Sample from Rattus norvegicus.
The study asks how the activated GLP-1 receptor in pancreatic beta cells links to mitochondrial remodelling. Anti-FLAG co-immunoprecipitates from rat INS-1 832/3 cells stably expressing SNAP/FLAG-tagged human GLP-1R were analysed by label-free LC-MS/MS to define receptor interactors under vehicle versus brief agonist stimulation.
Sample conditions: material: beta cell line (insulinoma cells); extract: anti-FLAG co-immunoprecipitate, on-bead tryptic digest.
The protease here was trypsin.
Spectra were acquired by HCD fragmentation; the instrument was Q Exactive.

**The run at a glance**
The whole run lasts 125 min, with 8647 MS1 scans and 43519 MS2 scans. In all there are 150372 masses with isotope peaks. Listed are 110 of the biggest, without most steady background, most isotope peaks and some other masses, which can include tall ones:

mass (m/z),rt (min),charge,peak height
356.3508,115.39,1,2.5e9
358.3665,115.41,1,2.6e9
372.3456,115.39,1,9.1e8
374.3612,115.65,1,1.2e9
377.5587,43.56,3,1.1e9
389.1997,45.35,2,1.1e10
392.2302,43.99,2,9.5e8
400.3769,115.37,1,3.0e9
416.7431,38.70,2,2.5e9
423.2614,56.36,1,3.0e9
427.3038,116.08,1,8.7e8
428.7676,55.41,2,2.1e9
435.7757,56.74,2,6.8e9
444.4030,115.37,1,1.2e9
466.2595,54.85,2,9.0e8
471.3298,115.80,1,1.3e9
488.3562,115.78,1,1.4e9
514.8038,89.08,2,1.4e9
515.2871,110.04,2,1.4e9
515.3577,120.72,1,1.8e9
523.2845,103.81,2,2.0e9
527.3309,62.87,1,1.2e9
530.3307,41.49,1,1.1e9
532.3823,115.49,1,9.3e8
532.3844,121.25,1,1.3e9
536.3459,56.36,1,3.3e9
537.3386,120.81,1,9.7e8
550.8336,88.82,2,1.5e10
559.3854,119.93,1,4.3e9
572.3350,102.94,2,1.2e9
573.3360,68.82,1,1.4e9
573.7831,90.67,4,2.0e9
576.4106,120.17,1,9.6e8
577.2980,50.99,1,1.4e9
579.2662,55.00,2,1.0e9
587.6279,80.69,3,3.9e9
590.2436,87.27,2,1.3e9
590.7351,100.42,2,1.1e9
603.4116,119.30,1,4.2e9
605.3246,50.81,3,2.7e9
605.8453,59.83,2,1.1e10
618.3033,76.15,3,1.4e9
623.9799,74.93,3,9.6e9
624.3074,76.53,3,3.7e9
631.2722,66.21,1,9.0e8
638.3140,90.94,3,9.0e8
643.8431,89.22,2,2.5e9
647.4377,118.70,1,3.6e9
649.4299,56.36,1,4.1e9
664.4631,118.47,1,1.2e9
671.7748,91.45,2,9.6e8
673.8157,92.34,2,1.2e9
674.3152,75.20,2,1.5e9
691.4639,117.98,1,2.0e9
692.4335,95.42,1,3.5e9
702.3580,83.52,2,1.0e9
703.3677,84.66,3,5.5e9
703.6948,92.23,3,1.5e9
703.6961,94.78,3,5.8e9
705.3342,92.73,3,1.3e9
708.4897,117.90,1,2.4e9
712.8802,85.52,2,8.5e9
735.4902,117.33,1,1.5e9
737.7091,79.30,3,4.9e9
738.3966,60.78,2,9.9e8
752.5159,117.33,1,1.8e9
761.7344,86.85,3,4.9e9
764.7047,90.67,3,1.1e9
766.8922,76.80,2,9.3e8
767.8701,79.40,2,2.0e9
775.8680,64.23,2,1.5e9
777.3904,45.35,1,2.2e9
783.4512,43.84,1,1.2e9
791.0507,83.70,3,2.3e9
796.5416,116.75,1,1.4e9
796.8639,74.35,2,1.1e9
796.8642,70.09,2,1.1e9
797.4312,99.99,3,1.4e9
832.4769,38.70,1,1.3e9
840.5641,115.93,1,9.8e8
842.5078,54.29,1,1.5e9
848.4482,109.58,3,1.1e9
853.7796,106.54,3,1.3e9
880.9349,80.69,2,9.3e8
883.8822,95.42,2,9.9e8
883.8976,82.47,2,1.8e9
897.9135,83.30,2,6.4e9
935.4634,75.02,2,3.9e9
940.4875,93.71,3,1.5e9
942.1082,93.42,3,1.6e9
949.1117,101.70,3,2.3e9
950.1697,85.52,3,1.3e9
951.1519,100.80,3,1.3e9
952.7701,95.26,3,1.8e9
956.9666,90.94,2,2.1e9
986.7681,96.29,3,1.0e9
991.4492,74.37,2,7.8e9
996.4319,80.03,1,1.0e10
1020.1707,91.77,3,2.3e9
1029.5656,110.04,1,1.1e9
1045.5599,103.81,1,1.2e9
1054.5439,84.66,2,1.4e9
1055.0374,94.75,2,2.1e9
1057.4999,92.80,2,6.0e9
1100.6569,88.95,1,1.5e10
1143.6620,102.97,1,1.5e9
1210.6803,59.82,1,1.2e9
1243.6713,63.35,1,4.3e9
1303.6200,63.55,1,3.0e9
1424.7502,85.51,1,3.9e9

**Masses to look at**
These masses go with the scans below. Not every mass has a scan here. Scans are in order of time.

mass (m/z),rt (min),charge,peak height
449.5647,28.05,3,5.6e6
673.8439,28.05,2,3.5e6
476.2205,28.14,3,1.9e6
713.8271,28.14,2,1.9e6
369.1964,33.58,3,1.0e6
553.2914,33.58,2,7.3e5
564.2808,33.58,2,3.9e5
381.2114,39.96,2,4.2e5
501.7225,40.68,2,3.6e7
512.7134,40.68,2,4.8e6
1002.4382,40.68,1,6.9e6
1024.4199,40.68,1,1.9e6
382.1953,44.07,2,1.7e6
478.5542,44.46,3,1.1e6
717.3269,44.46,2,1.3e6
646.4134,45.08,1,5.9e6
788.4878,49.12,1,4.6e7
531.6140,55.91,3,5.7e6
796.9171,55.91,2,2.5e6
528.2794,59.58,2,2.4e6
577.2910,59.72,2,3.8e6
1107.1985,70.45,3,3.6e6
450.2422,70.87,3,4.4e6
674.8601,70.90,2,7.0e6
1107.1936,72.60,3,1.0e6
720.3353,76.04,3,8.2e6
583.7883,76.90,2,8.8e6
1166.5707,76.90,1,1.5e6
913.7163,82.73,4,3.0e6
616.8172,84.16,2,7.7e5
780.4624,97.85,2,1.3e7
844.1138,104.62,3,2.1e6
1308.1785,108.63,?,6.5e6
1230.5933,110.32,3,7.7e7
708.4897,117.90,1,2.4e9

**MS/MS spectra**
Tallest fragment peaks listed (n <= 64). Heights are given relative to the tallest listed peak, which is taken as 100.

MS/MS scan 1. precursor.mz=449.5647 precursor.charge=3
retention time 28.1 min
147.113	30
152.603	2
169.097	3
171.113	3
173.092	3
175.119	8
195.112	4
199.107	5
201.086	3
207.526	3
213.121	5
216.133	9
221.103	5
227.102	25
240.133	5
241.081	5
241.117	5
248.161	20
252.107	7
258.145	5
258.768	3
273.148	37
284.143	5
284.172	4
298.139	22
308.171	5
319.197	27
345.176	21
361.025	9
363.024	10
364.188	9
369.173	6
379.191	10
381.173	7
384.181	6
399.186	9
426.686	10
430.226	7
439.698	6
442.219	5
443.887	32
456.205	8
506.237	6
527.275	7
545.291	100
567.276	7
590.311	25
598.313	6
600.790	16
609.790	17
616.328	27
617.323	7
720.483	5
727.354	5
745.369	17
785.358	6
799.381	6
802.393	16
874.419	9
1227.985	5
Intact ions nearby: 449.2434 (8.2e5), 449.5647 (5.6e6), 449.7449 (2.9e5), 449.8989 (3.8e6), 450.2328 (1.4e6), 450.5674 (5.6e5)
Explained peaks:
| m/z | ion |
|---|---|
| 147.113 | y(1)+ |
| 248.161 | y(2)+ |
| 319.197 | y(3)+ |
| 545.291 | y(5)+ |
| 273.148 | y(5)++ |
| 616.328 | y(6)+ |
| 745.369 | y(7)+ |
| 874.419 | y(8)+ |
| 609.790 | y(11)++ |
| 258.145 | b(2)+ |
| 345.176 | b(3)+ |
| 173.092 | b(3)++ |
| 802.393 | b(7)+ |
| 600.790 | b(11)++ |
| 430.226 | y(4)-H2O+ |
| 527.275 | y(5)-H2O+ |
| 598.313 | y(6)-H2O+ |
| 727.354 | y(7)-H2O+ |
| 364.188 | y(7)-H2O++ |
| 240.133 | b(2)-H2O+ |
| 241.117 | b(2)-NH3+ |
| 785.358 | b(7)-NH3+ |
| 506.237 | b(9)-NH3++ |
| 443.887 | precursor-NH3+++ |
| 169.097 | AP internal |
| 199.107 | PE-CO internal |
| 201.086 | EA internal |
| 216.133 | SK internal |
| 227.102 | PE internal |
| 298.139 | EAP internal |
| 399.186 | PEAT internal |
Likeliest peptide: KESKEEAPEATK (prob. 0.99)

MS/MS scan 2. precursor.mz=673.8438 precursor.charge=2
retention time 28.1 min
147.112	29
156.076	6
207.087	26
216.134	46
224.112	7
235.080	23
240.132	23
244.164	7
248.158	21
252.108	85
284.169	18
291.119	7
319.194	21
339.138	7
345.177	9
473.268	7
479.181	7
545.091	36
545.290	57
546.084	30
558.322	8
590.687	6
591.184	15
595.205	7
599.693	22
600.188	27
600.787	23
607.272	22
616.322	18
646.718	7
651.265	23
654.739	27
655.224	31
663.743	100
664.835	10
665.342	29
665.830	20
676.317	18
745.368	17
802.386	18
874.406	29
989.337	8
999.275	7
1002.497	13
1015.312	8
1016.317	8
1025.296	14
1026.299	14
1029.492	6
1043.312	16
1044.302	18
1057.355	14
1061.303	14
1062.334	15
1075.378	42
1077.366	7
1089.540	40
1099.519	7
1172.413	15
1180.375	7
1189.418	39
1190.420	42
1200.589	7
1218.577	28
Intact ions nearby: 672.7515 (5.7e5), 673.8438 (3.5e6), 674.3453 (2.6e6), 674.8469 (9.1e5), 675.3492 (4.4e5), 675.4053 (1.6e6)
Same neutral mass as scan 1, in a different charge state and at about the same time. The peaks in common include scan 1's b(11)++, y(1)+, y(2)+, y(3)+, y(5)+, y(6)+, y(7)+ and y(8)+.
Explained peaks:
| m/z | ion |
|---|---|
| 147.112 | y(1)+ |
| 248.158 | y(2)+ |
| 319.194 | y(3)+ |
| 545.290 | y(5)+ |
| 616.322 | y(6)+ |
| 745.368 | y(7)+ |
| 874.406 | y(8)+ |
| 1002.497 | y(9)+ |
| 1089.540 | y(10)+ |
| 1218.577 | y(11)+ |
| 345.177 | b(3)+ |
| 473.268 | b(4)+ |
| 802.386 | b(7)+ |
| 1099.519 | b(10)+ |
| 1200.589 | b(11)+ |
| 600.787 | b(11)++ |
| 240.132 | b(2)-H2O+ |
| 664.835 | precursor-H2O++ |
Likeliest peptide: KESKEEAPEATK (prob. 0.99)

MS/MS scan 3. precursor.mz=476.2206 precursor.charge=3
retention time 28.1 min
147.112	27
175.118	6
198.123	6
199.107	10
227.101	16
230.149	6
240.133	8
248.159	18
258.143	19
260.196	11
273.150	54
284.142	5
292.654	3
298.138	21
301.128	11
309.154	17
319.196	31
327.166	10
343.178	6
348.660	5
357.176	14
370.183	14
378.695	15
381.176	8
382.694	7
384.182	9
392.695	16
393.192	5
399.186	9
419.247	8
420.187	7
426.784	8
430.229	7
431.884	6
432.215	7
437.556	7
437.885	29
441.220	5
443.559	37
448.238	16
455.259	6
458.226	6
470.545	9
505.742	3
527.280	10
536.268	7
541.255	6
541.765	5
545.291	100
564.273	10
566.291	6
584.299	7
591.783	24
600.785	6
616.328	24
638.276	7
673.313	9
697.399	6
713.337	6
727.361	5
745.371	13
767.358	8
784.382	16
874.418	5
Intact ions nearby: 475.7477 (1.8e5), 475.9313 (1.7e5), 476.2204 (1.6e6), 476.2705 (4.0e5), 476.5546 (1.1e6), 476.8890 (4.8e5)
Against scan 2, this peptide measures about 79.97 Da heavier. Shared peaks include scan 2's y(1)+, y(2)+, y(3)+, y(5)+, y(6)+, y(7)+ and y(8)+.
Explained peaks:
| m/z | ion |
|---|---|
| 147.112 | y(1)+ |
| 248.159 | y(2)+ |
| 319.196 | y(3)+ |
| 448.238 | y(4)+ |
| 545.291 | y(5)+ |
| 273.150 | y(5)++ |
| 616.328 | y(6)+ |
| 745.371 | y(7)+ |
| 874.418 | y(8)+ |
| 258.143 | b(2)+ |
| 430.229 | y(4)-H2O+ |
| 527.280 | y(5)-H2O+ |
| 727.361 | y(7)-H2O+ |
| 536.268 | y(10)-H3PO4++ |
| 600.785 | y(11)-H3PO4++ |
| 240.133 | b(2)-H2O+ |
| 327.166 | b(3)-H3PO4+ |
| 455.259 | b(4)-H3PO4+ |
| 584.299 | b(5)-H3PO4+ |
| 292.654 | b(5)-H3PO4++ |
| 713.337 | b(6)-H3PO4+ |
| 357.176 | b(6)-H3PO4++ |
| 784.382 | b(7)-H3PO4+ |
| 392.695 | b(7)-H3PO4++ |
| 441.220 | b(8)-H3PO4++ |
| 505.742 | b(9)-H3PO4++ |
| 541.255 | b(10)-H3PO4++ |
| 591.783 | b(11)-H3PO4++ |
| 230.149 | a(2)+ |
| 443.559 | precursor-H3PO4+++ |
| 470.545 | precursor-NH3+++ |
| 199.107 | PE-CO internal |
| 227.101 | PE internal |
| 298.138 | EAP internal |
| 399.186 | PEAT internal |
| 458.226 | KEEA internal |
Likeliest peptide: KES(ph)KEEAPEATK (prob. 0.99)

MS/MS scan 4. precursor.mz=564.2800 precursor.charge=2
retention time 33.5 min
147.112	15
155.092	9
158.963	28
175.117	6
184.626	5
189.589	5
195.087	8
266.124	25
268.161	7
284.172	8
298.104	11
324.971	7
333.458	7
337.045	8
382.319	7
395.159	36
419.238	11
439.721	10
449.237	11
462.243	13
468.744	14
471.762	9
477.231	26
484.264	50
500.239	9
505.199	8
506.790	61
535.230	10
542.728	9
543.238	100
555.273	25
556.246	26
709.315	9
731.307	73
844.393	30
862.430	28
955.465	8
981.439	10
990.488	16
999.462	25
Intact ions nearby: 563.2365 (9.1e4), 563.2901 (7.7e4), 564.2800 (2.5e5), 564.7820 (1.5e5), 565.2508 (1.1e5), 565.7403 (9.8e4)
Explained peaks:
| m/z | ion |
|---|---|
| 147.112 | y(1)+ |
| 284.172 | y(2)+ |
| 862.430 | y(7)+ |
| 990.488 | y(8)+ |
| 266.124 | b(2)+ |
| 731.307 | b(6)+ |
| 844.393 | b(7)+ |
| 981.439 | b(8)+ |
| 555.273 | precursor-H2O++ |
Likeliest peptide: HQQLSDLHK, carrying a sodium ion in place of a proton (+21.982 Da) at an undetermined site (prob. 0.90)

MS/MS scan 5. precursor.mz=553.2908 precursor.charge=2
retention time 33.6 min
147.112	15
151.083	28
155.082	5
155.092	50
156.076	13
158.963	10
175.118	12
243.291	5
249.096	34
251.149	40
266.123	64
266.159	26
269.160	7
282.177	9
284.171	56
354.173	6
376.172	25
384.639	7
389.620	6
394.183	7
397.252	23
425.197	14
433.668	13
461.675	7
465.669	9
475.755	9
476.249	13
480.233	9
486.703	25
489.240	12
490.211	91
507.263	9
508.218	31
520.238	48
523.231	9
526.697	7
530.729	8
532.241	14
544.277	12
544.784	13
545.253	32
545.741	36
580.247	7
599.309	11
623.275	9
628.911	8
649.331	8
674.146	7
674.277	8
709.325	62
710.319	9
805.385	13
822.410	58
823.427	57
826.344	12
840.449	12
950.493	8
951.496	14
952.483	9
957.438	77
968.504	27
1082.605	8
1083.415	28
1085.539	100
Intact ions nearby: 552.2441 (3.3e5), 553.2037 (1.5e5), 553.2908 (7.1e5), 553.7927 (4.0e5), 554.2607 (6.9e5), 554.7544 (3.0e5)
Against scan 4, the neutral mass is about 21.98 Da lighter. Shared peaks include that scan's b(2)+, y(1)+ and y(2)+. Moved by the same mass: that scan's b(6)+ to 709.325, b(7)+ to 822.410, y(7)+ to 840.449, y(8)+ to 968.504.
Explained peaks:
| m/z | ion |
|---|---|
| 147.112 | y(1)+ |
| 284.171 | y(2)+ |
| 397.252 | y(3)+ |
| 599.309 | y(5)+ |
| 840.449 | y(7)+ |
| 968.504 | y(8)+ |
| 266.123 | b(2)+ |
| 394.183 | b(3)+ |
| 507.263 | b(4)+ |
| 709.325 | b(6)+ |
| 822.410 | b(7)+ |
| 480.233 | b(8)++ |
| 266.159 | y(2)-H2O+ |
| 823.427 | y(7)-NH3+ |
| 950.493 | y(8)-H2O+ |
| 951.496 | y(8)-NH3+ |
| 475.755 | y(8)-H2O++ |
| 476.249 | y(8)-NH3++ |
| 249.096 | b(2)-NH3+ |
| 376.172 | b(3)-H2O+ |
| 805.385 | b(7)-NH3+ |
| 544.277 | precursor-H2O++ |
| 544.784 | precursor-NH3++ |
Likeliest peptide: HQQLSDLHK (prob. 0.99)

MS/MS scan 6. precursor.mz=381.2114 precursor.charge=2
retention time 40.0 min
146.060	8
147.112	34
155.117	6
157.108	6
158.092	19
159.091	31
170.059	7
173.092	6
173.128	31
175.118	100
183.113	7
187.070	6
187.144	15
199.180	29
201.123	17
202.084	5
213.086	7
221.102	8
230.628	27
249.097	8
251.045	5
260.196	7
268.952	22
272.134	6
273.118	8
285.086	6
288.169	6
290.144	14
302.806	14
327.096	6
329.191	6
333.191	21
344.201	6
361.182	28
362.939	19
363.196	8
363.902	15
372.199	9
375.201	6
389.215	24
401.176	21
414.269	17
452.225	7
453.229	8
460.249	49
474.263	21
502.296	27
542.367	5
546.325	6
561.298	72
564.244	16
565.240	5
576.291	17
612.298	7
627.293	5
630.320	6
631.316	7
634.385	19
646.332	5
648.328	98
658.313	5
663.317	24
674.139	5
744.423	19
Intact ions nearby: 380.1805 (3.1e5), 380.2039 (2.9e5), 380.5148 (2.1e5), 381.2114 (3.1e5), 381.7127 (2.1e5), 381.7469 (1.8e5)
Explained peaks:
| m/z | ion |
|---|---|
| 175.118 | y(1)+ |
| 290.144 | y(2)+ |
| 361.182 | y(3)+ |
| 474.263 | y(4)+ |
| 561.298 | y(5)+ |
| 648.328 | y(6)+ |
| 201.123 | b(2)+ |
| 157.108 | y(1)-H2O+ |
| 158.092 | y(1)-NH3+ |
| 272.134 | y(2)-H2O+ |
| 273.118 | y(2)-NH3+ |
| 630.320 | y(6)-H2O+ |
| 183.113 | b(2)-H2O+ |
| 173.128 | a(2)+ |
| 187.070 | AD internal |
Likeliest peptide: LSSIADR (prob. 0.98)

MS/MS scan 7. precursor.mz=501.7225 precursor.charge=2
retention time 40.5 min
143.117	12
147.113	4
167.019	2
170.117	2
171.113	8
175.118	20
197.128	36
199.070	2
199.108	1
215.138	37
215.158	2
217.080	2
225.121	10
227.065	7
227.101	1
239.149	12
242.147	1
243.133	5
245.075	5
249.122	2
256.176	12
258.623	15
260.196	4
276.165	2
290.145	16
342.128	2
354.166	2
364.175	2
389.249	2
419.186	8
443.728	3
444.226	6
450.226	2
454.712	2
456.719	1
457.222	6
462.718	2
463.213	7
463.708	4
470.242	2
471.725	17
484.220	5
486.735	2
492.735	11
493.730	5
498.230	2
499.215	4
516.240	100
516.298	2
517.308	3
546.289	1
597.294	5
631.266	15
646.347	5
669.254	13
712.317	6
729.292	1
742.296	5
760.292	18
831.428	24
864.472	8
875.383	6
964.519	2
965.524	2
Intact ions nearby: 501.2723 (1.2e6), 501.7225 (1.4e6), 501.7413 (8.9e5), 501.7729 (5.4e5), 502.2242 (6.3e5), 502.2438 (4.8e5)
Explained peaks:
| m/z | ion |
|---|---|
| 175.118 | y(1)+ |
| 290.145 | y(2)+ |
| 419.186 | y(3)+ |
| 516.240 | y(4)+ |
| 258.623 | y(4)++ |
| 631.266 | y(5)+ |
| 243.133 | b(2)+ |
| 498.230 | y(4)-H2O+ |
| 499.215 | y(4)-NH3+ |
| 742.296 | y(6)-H2O+ |
| 225.121 | b(2)-H2O+ |
| 354.166 | b(3)-H2O+ |
| 215.138 | a(2)+ |
| 199.108 | PE-CO internal |
| 217.080 | ED-CO internal |
| 227.065 | ED-H2O internal |
| 227.101 | PE internal |
| 245.075 | ED internal |
| 342.128 | EDP internal |
Likeliest peptide: EIEDPEDR (prob. 0.99)
Probably mixed in: AVANEQLTR, 2+, precursor 501.27. Ions: b(2)+ 171.113, b(3)+ 242.147, y(2)+ 276.165, y(3)+ 389.249, y(4)+ 517.308, y(5)+ 646.347, y(7)+ 831.428

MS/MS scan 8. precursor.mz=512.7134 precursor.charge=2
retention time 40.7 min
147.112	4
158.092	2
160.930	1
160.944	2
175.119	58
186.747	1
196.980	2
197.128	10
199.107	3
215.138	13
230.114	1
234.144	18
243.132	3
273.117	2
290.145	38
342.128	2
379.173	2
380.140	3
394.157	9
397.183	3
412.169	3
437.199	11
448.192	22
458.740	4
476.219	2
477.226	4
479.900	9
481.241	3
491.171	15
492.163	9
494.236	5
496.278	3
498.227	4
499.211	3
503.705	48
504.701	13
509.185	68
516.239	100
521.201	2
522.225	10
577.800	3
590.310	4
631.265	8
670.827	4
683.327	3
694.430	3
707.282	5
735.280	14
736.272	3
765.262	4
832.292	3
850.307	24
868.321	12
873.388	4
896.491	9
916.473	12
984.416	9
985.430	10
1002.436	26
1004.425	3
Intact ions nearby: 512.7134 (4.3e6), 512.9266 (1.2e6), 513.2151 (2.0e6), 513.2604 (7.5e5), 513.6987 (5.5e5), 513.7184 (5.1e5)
Relative to scan 7, this peptide measures about 21.98 Da heavier. The peaks in common include that scan's b(2)+, y(1)+, y(2)+, y(4)+ and y(5)+.
Explained peaks:
| m/z | ion |
|---|---|
| 175.119 | y(1)+ |
| 290.145 | y(2)+ |
| 516.239 | y(4)+ |
| 631.265 | y(5)+ |
| 448.192 | y(7)++ |
| 243.132 | b(2)+ |
| 394.157 | b(3)+ |
| 509.185 | b(4)+ |
| 735.280 | b(6)+ |
| 850.307 | b(7)+ |
| 158.092 | y(1)-NH3+ |
| 273.117 | y(2)-NH3+ |
| 498.227 | y(4)-H2O+ |
| 499.211 | y(4)-NH3+ |
| 765.262 | y(6)-NH3+ |
| 491.171 | b(4)-H2O+ |
| 832.292 | b(7)-H2O+ |
| 215.138 | a(2)+ |
| 707.282 | a(6)+ |
| 503.705 | precursor-H2O++ |
| 342.128 | DPE internal |
| 380.140 | IE(na)D internal |
Likeliest peptide: EIEDPEDR and a sodium ion in place of a proton (+21.982 Da), position not fixed by the fragments (prob. 0.90)

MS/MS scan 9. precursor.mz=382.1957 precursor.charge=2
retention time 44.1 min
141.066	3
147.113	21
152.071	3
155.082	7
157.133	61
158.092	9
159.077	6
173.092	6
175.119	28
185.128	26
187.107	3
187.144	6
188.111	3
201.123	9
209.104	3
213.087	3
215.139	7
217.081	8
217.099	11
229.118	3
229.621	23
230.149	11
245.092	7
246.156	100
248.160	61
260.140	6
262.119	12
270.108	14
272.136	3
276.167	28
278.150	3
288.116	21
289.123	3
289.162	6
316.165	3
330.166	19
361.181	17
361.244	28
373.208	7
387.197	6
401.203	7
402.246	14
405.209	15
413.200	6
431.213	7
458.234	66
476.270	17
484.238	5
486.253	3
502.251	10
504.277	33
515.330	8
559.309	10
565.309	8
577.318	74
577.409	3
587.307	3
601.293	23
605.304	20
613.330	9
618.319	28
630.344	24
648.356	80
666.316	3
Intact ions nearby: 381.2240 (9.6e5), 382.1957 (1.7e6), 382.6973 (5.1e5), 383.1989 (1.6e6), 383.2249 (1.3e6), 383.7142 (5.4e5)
Explained peaks:
| m/z | ion |
|---|---|
| 147.113 | y(1)+ |
| 248.160 | y(2)+ |
| 361.244 | y(3)+ |
| 476.270 | y(4)+ |
| 159.077 | b(2)+ |
| 288.116 | b(3)+ |
| 230.149 | y(2)-H2O+ |
| 587.307 | y(5)-H2O+ |
| 141.066 | b(2)-H2O+ |
| 270.108 | b(3)-H2O+ |
Likeliest peptide: GTEDITK (prob. 0.95)

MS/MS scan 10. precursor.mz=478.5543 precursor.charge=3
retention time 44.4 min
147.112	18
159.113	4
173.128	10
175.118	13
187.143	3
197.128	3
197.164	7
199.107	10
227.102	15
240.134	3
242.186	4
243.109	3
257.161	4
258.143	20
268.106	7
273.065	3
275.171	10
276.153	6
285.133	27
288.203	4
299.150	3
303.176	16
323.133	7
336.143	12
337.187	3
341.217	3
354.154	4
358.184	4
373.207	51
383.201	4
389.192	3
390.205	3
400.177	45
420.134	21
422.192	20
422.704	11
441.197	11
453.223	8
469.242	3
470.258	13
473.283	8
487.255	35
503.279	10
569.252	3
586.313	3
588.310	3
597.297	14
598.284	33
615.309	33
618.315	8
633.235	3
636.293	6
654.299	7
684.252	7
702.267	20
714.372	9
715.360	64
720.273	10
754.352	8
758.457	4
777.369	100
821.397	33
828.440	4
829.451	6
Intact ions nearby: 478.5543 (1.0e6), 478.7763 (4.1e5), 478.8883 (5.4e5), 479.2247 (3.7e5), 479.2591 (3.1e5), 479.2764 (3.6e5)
Explained peaks:
| m/z | ion |
|---|---|
| 147.112 | y(1)+ |
| 276.153 | y(2)+ |
| 373.207 | y(3)+ |
| 487.255 | y(4)+ |
| 615.309 | y(5)+ |
| 714.372 | y(6)+ |
| 285.133 | b(2)+ |
| 420.134 | b(3)+ |
| 633.235 | b(6)+ |
| 720.273 | b(7)+ |
| 258.143 | y(2)-H2O+ |
| 469.242 | y(4)-H2O+ |
| 597.297 | y(5)-H2O+ |
| 598.284 | y(5)-NH3+ |
| 299.150 | y(5)-H2O++ |
| 702.267 | b(7)-H2O+ |
Likeliest peptide: FHC(diox)VGGSVQNPEK (prob. 0.90)

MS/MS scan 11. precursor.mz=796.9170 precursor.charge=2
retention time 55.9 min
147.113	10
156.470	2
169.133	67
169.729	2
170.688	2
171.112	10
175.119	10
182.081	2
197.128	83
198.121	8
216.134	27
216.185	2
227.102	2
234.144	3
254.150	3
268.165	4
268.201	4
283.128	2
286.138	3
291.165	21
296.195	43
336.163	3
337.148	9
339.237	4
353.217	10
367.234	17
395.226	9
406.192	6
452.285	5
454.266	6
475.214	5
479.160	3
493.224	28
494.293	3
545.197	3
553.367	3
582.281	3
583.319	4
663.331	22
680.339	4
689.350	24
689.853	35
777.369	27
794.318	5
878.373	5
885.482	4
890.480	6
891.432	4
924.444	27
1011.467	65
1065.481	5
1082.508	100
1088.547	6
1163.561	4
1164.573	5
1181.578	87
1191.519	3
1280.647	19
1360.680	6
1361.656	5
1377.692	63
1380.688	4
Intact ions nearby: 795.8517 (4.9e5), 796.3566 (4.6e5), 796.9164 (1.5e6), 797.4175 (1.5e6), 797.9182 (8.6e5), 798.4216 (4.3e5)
Explained peaks:
| m/z | ion |
|---|---|
| 147.113 | y(1)+ |
| 234.144 | y(2)+ |
| 291.165 | y(3)+ |
| 406.192 | y(4)+ |
| 493.224 | y(5)+ |
| 663.331 | y(7)+ |
| 777.369 | y(8)+ |
| 924.444 | y(9)+ |
| 1011.467 | y(10)+ |
| 1082.508 | y(11)+ |
| 1181.578 | y(12)+ |
| 1280.647 | y(13)+ |
| 1377.692 | y(14)+ |
| 689.350 | y(14)++ |
| 216.134 | b(2)+ |
| 680.339 | b(14)++ |
| 475.214 | y(5)-H2O+ |
| 1065.481 | y(11)-NH3+ |
| 1163.561 | y(12)-H2O+ |
| 582.281 | y(12)-H2O++ |
| 1360.680 | y(14)-NH3+ |
| 198.121 | b(2)-H2O+ |
| 395.226 | b(4)-NH3+ |
| 494.293 | b(5)-NH3+ |
| 169.133 | PV-CO internal |
| 171.112 | VA internal |
| 197.128 | PV internal |
| 296.195 | PVV internal |
| 367.234 | PVVA internal |
| 454.266 | PVVAS internal |
| 689.853 | y(14)++ 13C |
| 1164.573 | y(12)-H2O+ 13C |
Likeliest peptide: SKPVVASFNGLSDGSK (prob. 0.99)

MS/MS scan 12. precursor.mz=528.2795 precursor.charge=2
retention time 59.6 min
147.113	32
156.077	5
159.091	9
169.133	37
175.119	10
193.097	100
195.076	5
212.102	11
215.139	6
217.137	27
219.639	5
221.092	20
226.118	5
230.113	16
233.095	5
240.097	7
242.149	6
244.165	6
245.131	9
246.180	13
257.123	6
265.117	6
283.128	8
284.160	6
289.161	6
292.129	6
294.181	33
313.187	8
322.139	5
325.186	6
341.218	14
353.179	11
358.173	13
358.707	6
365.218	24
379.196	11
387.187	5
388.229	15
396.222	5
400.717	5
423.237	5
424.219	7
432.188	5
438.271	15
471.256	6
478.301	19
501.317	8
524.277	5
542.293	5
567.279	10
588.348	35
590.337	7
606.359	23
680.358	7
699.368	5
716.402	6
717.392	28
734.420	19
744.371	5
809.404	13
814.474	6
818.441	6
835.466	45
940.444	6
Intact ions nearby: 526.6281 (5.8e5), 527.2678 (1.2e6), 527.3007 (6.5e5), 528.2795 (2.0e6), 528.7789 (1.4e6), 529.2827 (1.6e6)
Explained peaks:
| m/z | ion |
|---|---|
| 147.113 | y(1)+ |
| 294.181 | y(2)+ |
| 365.218 | y(3)+ |
| 478.301 | y(4)+ |
| 606.359 | y(5)+ |
| 734.420 | y(6)+ |
| 835.466 | y(7)+ |
| 221.092 | b(2)+ |
| 322.139 | b(3)+ |
| 717.392 | y(6)-NH3+ |
| 818.441 | y(7)-NH3+ |
| 432.188 | b(4)-H2O+ |
| 744.371 | b(7)-H2O+ |
| 193.097 | a(2)+ |
| 212.102 | TQ-H2O internal |
| 230.113 | TQ internal |
| 242.149 | QL internal |
| 257.123 | QQ internal |
| 265.117 | YT internal |
| 313.187 | QLA internal |
| 358.173 | TQQ internal |
| 471.256 | TQQL internal |
Likeliest peptide: GYTQQLAFK (prob. 0.99)

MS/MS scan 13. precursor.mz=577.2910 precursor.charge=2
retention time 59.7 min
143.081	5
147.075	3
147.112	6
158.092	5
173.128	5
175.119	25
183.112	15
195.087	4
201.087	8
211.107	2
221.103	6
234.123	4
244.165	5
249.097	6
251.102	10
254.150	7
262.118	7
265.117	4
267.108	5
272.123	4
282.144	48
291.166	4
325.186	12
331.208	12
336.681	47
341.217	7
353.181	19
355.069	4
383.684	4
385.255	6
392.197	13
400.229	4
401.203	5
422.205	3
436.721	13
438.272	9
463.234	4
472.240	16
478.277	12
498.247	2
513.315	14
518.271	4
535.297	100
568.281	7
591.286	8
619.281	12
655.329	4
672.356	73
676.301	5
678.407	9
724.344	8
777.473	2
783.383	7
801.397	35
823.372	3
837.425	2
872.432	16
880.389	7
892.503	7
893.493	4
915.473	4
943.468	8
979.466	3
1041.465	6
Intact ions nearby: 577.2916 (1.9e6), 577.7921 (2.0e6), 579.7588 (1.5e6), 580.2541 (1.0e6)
Explained peaks:
| m/z | ion |
|---|---|
| 175.119 | y(1)+ |
| 331.208 | y(3)+ |
| 478.277 | y(4)+ |
| 535.297 | y(5)+ |
| 672.356 | y(6)+ |
| 336.681 | y(6)++ |
| 801.397 | y(7)+ |
| 401.203 | y(7)++ |
| 872.432 | y(8)+ |
| 436.721 | y(8)++ |
| 943.468 | y(9)+ |
| 472.240 | y(9)++ |
| 211.107 | b(2)+ |
| 282.144 | b(3)+ |
| 353.181 | b(4)+ |
| 619.281 | b(6)+ |
| 676.301 | b(7)+ |
| 823.372 | b(8)+ |
| 880.389 | b(9)+ |
| 979.466 | b(10)+ |
| 158.092 | y(1)-NH3+ |
| 518.271 | y(5)-NH3+ |
| 655.329 | y(6)-NH3+ |
| 783.383 | y(7)-H2O+ |
| 392.197 | y(7)-H2O++ |
| 463.234 | y(9)-H2O++ |
| 265.117 | b(3)-NH3+ |
| 183.112 | a(2)+ |
| 254.150 | a(3)+ |
| 325.186 | a(4)+ |
| 591.286 | a(6)+ |
| 568.281 | precursor-H2O++ |
| 143.081 | AA internal |
| 195.087 | HG internal |
| 201.087 | AE internal |
| 249.097 | EH-H2O internal |
| 262.118 | GFG internal |
| 267.108 | EH internal |
| 272.123 | AAE internal |
Likeliest peptide: (pyro)-QVAAEHGFGVR (prob. 0.99)

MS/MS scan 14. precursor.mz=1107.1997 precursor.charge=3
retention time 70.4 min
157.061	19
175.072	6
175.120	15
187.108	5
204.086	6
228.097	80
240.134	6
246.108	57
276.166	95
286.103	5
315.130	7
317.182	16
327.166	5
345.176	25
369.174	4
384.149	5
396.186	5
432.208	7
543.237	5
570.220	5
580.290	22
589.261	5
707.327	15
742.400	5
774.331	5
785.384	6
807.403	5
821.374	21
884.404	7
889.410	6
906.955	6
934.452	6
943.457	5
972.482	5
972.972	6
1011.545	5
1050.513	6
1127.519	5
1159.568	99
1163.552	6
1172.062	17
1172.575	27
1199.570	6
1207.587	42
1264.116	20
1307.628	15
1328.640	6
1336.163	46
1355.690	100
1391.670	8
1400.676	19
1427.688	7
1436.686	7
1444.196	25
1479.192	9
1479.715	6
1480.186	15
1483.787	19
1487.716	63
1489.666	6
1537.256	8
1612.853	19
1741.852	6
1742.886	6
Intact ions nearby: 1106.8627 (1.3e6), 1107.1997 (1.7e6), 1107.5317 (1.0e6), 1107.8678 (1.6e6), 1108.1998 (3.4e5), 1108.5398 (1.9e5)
Explained peaks:
| m/z | ion |
|---|---|
| 175.120 | y(1)+ |
| 276.166 | y(2)+ |
| 707.327 | y(7)+ |
| 821.374 | y(8)+ |
| 934.452 | y(9)+ |
| 1159.568 | y(11)+ |
| 580.290 | y(11)++ |
| 1355.690 | y(13)+ |
| 1483.787 | y(14)+ |
| 742.400 | y(14)++ |
| 1612.853 | y(15)+ |
| 1741.852 | y(16)+ |
| 906.955 | y(17)++ |
| 972.482 | y(18)++ |
| 1050.513 | y(20)++ |
| 1172.062 | y(22)++ |
| 1207.587 | y(23)++ |
| 1264.116 | y(24)++ |
| 1307.628 | y(25)++ |
| 1336.163 | y(26)++ |
| 1400.676 | y(27)++ |
| 1444.196 | y(28)++ |
| 1487.716 | y(29)++ |
| 1537.256 | y(30)++ |
| 175.072 | b(2)+ |
| 246.108 | b(3)+ |
| 345.176 | b(4)+ |
| 432.208 | b(5)+ |
| 1163.552 | y(22)-NH3++ |
| 1391.670 | y(27)-H2O++ |
| 1479.192 | y(29)-NH3++ |
| 157.061 | b(2)-H2O+ |
| 228.097 | b(3)-H2O+ |
| 327.166 | b(4)-H2O+ |
| 774.331 | b(9)-H2O+ |
| 1489.666 | b(16)-NH3+ |
| 317.182 | a(4)+ |
| 187.108 | VS internal |
| 315.130 | AEN internal |
Likeliest peptide: SSAVSSEGSLAENGVMAEEKPVPQLNGSTADTR selected as M+1 (prob. 0.99)

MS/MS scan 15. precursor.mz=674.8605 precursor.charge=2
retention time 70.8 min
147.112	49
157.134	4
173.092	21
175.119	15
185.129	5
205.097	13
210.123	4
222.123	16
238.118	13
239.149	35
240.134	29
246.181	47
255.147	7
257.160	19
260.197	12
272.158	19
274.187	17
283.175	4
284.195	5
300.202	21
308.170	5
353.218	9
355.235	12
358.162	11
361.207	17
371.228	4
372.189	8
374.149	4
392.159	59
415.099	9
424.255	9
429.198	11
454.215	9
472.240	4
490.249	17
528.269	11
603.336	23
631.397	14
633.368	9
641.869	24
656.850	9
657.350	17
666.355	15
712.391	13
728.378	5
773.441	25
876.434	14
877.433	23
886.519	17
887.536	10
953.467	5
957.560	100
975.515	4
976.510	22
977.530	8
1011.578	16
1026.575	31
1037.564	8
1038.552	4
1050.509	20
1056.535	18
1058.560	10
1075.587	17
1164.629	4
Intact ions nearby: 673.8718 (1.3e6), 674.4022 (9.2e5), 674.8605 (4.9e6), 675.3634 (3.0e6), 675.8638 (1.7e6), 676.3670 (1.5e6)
Explained peaks:
| m/z | ion |
|---|---|
| 147.112 | y(1)+ |
| 246.181 | y(2)+ |
| 361.207 | y(3)+ |
| 490.249 | y(4)+ |
| 603.336 | y(5)+ |
| 773.441 | y(7)+ |
| 886.519 | y(8)+ |
| 957.560 | y(9)+ |
| 257.160 | b(2)+ |
| 392.159 | b(3)+ |
| 472.240 | y(4)-H2O+ |
| 239.149 | b(2)-H2O+ |
| 240.134 | b(2)-NH3+ |
| 374.149 | b(3)-H2O+ |
| 728.378 | b(7)-H2O+ |
| 157.134 | AL-CO internal |
| 185.129 | AL internal |
| 284.195 | ALV internal |
| 355.235 | ALVA internal |
| 358.162 | LED internal |
| 429.198 | ALED internal |
Likeliest peptide: KQC(diox)ALVALEDVK (prob. 0.90)

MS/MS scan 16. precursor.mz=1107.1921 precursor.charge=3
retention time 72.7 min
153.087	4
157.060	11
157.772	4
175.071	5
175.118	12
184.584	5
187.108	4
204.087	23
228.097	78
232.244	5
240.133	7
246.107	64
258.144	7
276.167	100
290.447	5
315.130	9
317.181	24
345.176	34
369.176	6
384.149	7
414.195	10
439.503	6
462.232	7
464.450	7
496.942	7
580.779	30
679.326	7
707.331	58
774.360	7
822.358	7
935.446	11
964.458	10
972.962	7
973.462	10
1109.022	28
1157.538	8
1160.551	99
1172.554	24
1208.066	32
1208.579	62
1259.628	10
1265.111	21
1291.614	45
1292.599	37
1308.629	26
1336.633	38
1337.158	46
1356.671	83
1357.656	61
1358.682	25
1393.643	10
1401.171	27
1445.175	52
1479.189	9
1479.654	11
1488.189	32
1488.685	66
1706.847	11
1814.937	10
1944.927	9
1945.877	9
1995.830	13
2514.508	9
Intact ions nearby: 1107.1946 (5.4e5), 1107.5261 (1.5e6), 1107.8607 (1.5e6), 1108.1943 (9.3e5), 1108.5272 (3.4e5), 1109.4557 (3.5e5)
Explained peaks:
| m/z | ion |
|---|---|
| 175.118 | y(1)+ |
| 276.167 | y(2)+ |
| 462.232 | y(4)+ |
| 707.331 | y(7)+ |
| 822.358 | y(8)+ |
| 935.446 | y(9)+ |
| 1160.551 | y(11)+ |
| 580.779 | y(11)++ |
| 1259.628 | y(12)+ |
| 1356.671 | y(13)+ |
| 1944.927 | y(18)+ |
| 972.962 | y(18)++ |
| 1172.554 | y(22)++ |
| 1208.066 | y(23)++ |
| 1336.633 | y(26)++ |
| 1401.171 | y(27)++ |
| 1488.189 | y(29)++ |
| 175.071 | b(2)+ |
| 246.107 | b(3)+ |
| 345.176 | b(4)+ |
| 964.458 | y(18)-NH3++ |
| 1479.189 | y(29)-H2O++ |
| 157.060 | b(2)-H2O+ |
| 228.097 | b(3)-H2O+ |
| 414.195 | b(5)-H2O+ |
| 1945.877 | b(20)-H2O+ |
| 317.181 | a(4)+ |
| 187.108 | VS internal |
| 240.133 | EK-H2O internal |
| 258.144 | EK internal |
| 315.130 | AEN internal |
| 973.462 | y(18)++ 13C |
| 1488.685 | y(29)++ 13C |
Likeliest peptide: SSAVSSEGSLAENGVMAEEKPVPQLN(deam)GSTADTR (prob. 0.99)

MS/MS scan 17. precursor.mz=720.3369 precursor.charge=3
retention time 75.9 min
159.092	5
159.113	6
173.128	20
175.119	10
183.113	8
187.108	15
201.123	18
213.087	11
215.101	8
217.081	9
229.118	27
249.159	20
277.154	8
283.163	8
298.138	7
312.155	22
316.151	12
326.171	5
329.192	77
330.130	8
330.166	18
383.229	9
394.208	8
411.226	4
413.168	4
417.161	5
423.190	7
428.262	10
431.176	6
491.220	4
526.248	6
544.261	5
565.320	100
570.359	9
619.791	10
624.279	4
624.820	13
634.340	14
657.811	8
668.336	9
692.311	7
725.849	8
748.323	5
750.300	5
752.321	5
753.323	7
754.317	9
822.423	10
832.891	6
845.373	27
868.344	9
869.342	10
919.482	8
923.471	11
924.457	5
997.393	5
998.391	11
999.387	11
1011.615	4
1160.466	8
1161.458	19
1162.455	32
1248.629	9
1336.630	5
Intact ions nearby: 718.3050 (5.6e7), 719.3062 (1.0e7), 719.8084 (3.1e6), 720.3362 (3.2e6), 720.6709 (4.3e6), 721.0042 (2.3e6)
Explained peaks: no assignments
Likeliest peptide: no confident match

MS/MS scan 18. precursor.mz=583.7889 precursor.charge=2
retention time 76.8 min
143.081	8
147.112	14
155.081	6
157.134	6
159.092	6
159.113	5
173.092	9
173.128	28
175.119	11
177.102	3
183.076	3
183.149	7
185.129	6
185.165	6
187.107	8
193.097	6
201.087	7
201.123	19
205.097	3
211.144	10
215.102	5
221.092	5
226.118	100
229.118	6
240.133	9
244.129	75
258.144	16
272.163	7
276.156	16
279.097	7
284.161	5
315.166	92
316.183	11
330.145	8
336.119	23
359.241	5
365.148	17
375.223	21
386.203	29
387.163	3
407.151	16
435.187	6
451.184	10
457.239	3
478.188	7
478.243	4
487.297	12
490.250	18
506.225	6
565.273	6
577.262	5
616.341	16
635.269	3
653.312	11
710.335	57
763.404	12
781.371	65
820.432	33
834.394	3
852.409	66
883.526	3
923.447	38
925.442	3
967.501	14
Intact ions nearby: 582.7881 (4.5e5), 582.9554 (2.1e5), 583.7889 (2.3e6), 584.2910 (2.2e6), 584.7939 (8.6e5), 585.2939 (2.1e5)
Explained peaks:
| m/z | ion |
|---|---|
| 147.112 | y(1)+ |
| 276.156 | y(2)+ |
| 375.223 | y(3)+ |
| 490.250 | y(4)+ |
| 653.312 | y(5)+ |
| 710.335 | y(6)+ |
| 781.371 | y(7)+ |
| 852.409 | y(8)+ |
| 923.447 | y(9)+ |
| 244.129 | b(2)+ |
| 315.166 | b(3)+ |
| 386.203 | b(4)+ |
| 457.239 | b(5)+ |
| 258.144 | y(2)-H2O+ |
| 834.394 | y(8)-H2O+ |
| 226.118 | b(2)-H2O+ |
| 143.081 | AA internal |
| 157.134 | LA-CO internal |
| 185.129 | LA internal |
| 187.107 | DV-CO internal |
| 193.097 | GY-CO internal |
| 201.123 | VE-CO internal |
| 215.102 | DV internal |
| 221.092 | GY internal |
| 229.118 | VE internal |
| 279.097 | YD internal |
| 336.119 | GYD internal |
| 435.187 | GYDV internal |
Likeliest peptide: (carb)-SLAAAGYDVEK (prob. 0.90)

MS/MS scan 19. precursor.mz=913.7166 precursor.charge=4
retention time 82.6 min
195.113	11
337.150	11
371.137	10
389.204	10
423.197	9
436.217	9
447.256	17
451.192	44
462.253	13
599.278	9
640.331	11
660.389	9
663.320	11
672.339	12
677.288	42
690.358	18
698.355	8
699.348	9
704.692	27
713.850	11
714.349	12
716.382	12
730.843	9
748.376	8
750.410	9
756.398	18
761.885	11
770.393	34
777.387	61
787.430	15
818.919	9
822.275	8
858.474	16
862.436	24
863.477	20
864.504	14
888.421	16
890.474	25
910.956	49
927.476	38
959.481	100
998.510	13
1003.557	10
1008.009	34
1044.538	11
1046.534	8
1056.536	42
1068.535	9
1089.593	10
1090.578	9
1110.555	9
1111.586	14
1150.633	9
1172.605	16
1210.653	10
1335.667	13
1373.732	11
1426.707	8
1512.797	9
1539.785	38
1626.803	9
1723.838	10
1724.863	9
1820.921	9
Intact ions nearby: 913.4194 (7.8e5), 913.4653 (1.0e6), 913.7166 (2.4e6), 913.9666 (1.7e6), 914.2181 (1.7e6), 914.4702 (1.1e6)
Explained peaks: no assignments
Likeliest peptide: not identified

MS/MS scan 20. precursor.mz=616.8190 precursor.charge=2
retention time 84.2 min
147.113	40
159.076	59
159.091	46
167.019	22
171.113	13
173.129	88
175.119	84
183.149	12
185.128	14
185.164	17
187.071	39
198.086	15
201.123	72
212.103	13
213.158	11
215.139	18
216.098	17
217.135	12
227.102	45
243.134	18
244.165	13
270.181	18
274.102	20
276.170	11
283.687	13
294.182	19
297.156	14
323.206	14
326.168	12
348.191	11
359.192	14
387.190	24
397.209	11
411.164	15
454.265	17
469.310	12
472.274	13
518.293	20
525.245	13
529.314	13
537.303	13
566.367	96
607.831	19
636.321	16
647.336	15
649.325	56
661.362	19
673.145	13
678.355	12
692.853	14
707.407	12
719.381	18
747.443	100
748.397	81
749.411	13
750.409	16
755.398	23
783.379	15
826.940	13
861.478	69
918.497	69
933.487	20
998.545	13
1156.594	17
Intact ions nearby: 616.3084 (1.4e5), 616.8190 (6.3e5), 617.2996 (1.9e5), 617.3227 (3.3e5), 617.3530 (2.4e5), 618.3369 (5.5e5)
Explained peaks:
| m/z | ion |
|---|---|
| 147.113 | y(1)+ |
| 294.182 | y(2)+ |
| 537.303 | y(5)+ |
| 747.443 | y(7)+ |
| 861.478 | y(8)+ |
| 918.497 | y(9)+ |
| 187.071 | b(2)+ |
| 783.379 | b(8)+ |
| 276.170 | y(2)-H2O+ |
| 159.076 | a(2)+ |
| 454.265 | PLSGV internal |
Likeliest peptide: DAQGNPLSGVFK (prob. 0.99)

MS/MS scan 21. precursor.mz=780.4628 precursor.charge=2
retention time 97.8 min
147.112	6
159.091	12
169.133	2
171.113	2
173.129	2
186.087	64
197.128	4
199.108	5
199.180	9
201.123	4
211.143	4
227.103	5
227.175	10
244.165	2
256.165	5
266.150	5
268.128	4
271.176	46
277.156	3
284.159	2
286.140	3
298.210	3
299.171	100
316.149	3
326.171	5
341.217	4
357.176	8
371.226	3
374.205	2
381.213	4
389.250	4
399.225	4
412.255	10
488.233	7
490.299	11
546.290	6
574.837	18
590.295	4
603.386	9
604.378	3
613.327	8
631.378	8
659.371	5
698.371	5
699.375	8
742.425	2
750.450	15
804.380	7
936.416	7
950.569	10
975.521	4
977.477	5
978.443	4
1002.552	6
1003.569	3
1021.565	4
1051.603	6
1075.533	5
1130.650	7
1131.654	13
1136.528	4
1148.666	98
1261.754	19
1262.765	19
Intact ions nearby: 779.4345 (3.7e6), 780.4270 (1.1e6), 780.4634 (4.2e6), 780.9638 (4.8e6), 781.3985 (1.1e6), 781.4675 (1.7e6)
Explained peaks:
| m/z | ion |
|---|---|
| 147.112 | y(1)+ |
| 389.250 | y(3)+ |
| 490.299 | y(4)+ |
| 603.386 | y(5)+ |
| 750.450 | y(6)+ |
| 950.569 | y(8)+ |
| 1148.666 | y(10)+ |
| 574.837 | y(10)++ |
| 1261.754 | y(11)+ |
| 631.378 | y(11)++ |
| 186.087 | b(2)+ |
| 299.171 | b(3)+ |
| 412.255 | b(4)+ |
| 1130.650 | y(10)-H2O+ |
| 271.176 | a(3)+ |
| 171.113 | PT-CO internal |
| 173.129 | SI-CO internal |
| 199.108 | PT internal |
| 199.180 | IL-CO internal |
| 201.123 | SI internal |
| 211.143 | LP internal |
| 227.175 | IL internal |
| 268.128 | PTS-H2O internal |
| 286.140 | PTS internal |
| 298.210 | AIL internal |
| 399.225 | LPTS internal |
| 546.290 | PTSIF internal |
| 659.371 | PTSIFL internal |
| 1262.765 | y(11)+ 13C |
Likeliest peptide: (carb)-AAILPTSIFLTNKK (prob. 0.85)

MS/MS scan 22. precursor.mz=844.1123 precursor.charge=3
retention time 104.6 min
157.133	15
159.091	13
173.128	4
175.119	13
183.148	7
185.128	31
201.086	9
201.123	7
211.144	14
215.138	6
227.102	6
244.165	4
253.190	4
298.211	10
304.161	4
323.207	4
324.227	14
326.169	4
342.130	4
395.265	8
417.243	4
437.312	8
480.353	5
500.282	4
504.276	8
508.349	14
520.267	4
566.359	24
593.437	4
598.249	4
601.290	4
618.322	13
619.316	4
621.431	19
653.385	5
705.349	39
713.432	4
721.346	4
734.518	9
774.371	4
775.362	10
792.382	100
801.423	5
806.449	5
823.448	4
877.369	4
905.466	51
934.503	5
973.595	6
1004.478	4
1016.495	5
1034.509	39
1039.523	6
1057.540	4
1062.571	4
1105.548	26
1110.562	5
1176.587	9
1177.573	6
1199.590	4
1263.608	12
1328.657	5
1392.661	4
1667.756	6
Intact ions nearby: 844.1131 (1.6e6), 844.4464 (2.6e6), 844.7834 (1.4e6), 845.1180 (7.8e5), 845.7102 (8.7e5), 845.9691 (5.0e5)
Explained peaks:
| m/z | ion |
|---|---|
| 175.119 | y(1)+ |
| 304.161 | y(2)+ |
| 417.243 | y(3)+ |
| 504.276 | y(4)+ |
| 618.322 | y(5)+ |
| 705.349 | y(6)+ |
| 792.382 | y(7)+ |
| 905.466 | y(8)+ |
| 1034.509 | y(9)+ |
| 1105.548 | y(10)+ |
| 1176.587 | y(11)+ |
| 1263.608 | y(12)+ |
| 1392.661 | y(13)+ |
| 1667.756 | y(16)+ |
| 185.128 | b(2)+ |
| 298.211 | b(3)+ |
| 395.265 | b(4)+ |
| 508.349 | b(5)+ |
| 621.431 | b(6)+ |
| 734.518 | b(7)+ |
| 601.290 | y(5)-NH3+ |
| 774.371 | y(7)-H2O+ |
| 775.362 | y(7)-NH3+ |
| 1016.495 | y(9)-H2O+ |
| 157.133 | a(2)+ |
| 480.353 | a(5)+ |
| 593.437 | a(6)+ |
| 173.128 | IS-CO internal |
| 183.148 | LP-CO internal |
| 201.086 | AE internal |
| 201.123 | IS internal |
| 211.144 | LP internal |
| 324.227 | LLP internal |
| 437.312 | LLPL internal |
| 653.385 | PLLLES internal |
Likeliest peptide: ALLPLLLESSTESAAEISSNSLER (prob. 0.99)

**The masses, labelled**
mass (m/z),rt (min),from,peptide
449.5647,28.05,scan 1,KESKEEAPEATK
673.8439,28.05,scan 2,KESKEEAPEATK
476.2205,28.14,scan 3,KES(ph)KEEAPEATK
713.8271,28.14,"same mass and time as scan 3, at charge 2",KES(ph)KEEAPEATK
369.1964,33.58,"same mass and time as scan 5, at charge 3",HQQLSDLHK
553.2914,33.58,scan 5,HQQLSDLHK
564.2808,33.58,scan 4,HQQLSDLHK with a sodium ion in place of a proton (+21.982 Da) (unlocalised)
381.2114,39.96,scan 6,LSSIADR
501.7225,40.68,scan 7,EIEDPEDR
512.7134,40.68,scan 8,EIEDPEDR with a sodium ion in place of a proton (+21.982 Da) (unlocalised)
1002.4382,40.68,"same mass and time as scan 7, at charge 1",EIEDPEDR
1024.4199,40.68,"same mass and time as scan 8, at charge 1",EIEDPEDR with a sodium ion in place of a proton (+21.982 Da); the site is not settled
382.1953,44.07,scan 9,GTEDITK
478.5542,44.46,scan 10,FHC(diox)VGGSVQNPEK
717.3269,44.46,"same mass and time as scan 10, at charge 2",FHC(diox)VGGSVQNPEK
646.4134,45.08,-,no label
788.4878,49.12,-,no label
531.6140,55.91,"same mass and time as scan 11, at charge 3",SKPVVASFNGLSDGSK
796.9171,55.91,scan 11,SKPVVASFNGLSDGSK
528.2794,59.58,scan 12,GYTQQLAFK
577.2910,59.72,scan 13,(pyro)-QVAAEHGFGVR
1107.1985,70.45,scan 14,SSAVSSEGSLAENGVMAEEKPVPQLNGSTADTR selected as M+1
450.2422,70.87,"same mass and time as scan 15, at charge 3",KQC(diox)ALVALEDVK
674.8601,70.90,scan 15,KQC(diox)ALVALEDVK
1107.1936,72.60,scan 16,SSAVSSEGSLAENGVMAEEKPVPQLN(deam)GSTADTR
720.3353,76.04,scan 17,no label
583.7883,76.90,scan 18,(carb)-SLAAAGYDVEK
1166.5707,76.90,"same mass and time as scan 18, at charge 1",(carb)-SLAAAGYDVEK
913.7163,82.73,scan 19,no label
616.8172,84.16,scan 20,DAQGNPLSGVFK
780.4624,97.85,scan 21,(carb)-AAILPTSIFLTNKK
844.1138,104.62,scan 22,ALLPLLLESSTESAAEISSNSLER
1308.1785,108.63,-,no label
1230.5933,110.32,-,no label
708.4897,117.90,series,"likely a PEG-type polymer or detergent, in a series 44.026 Da apart in neutral mass"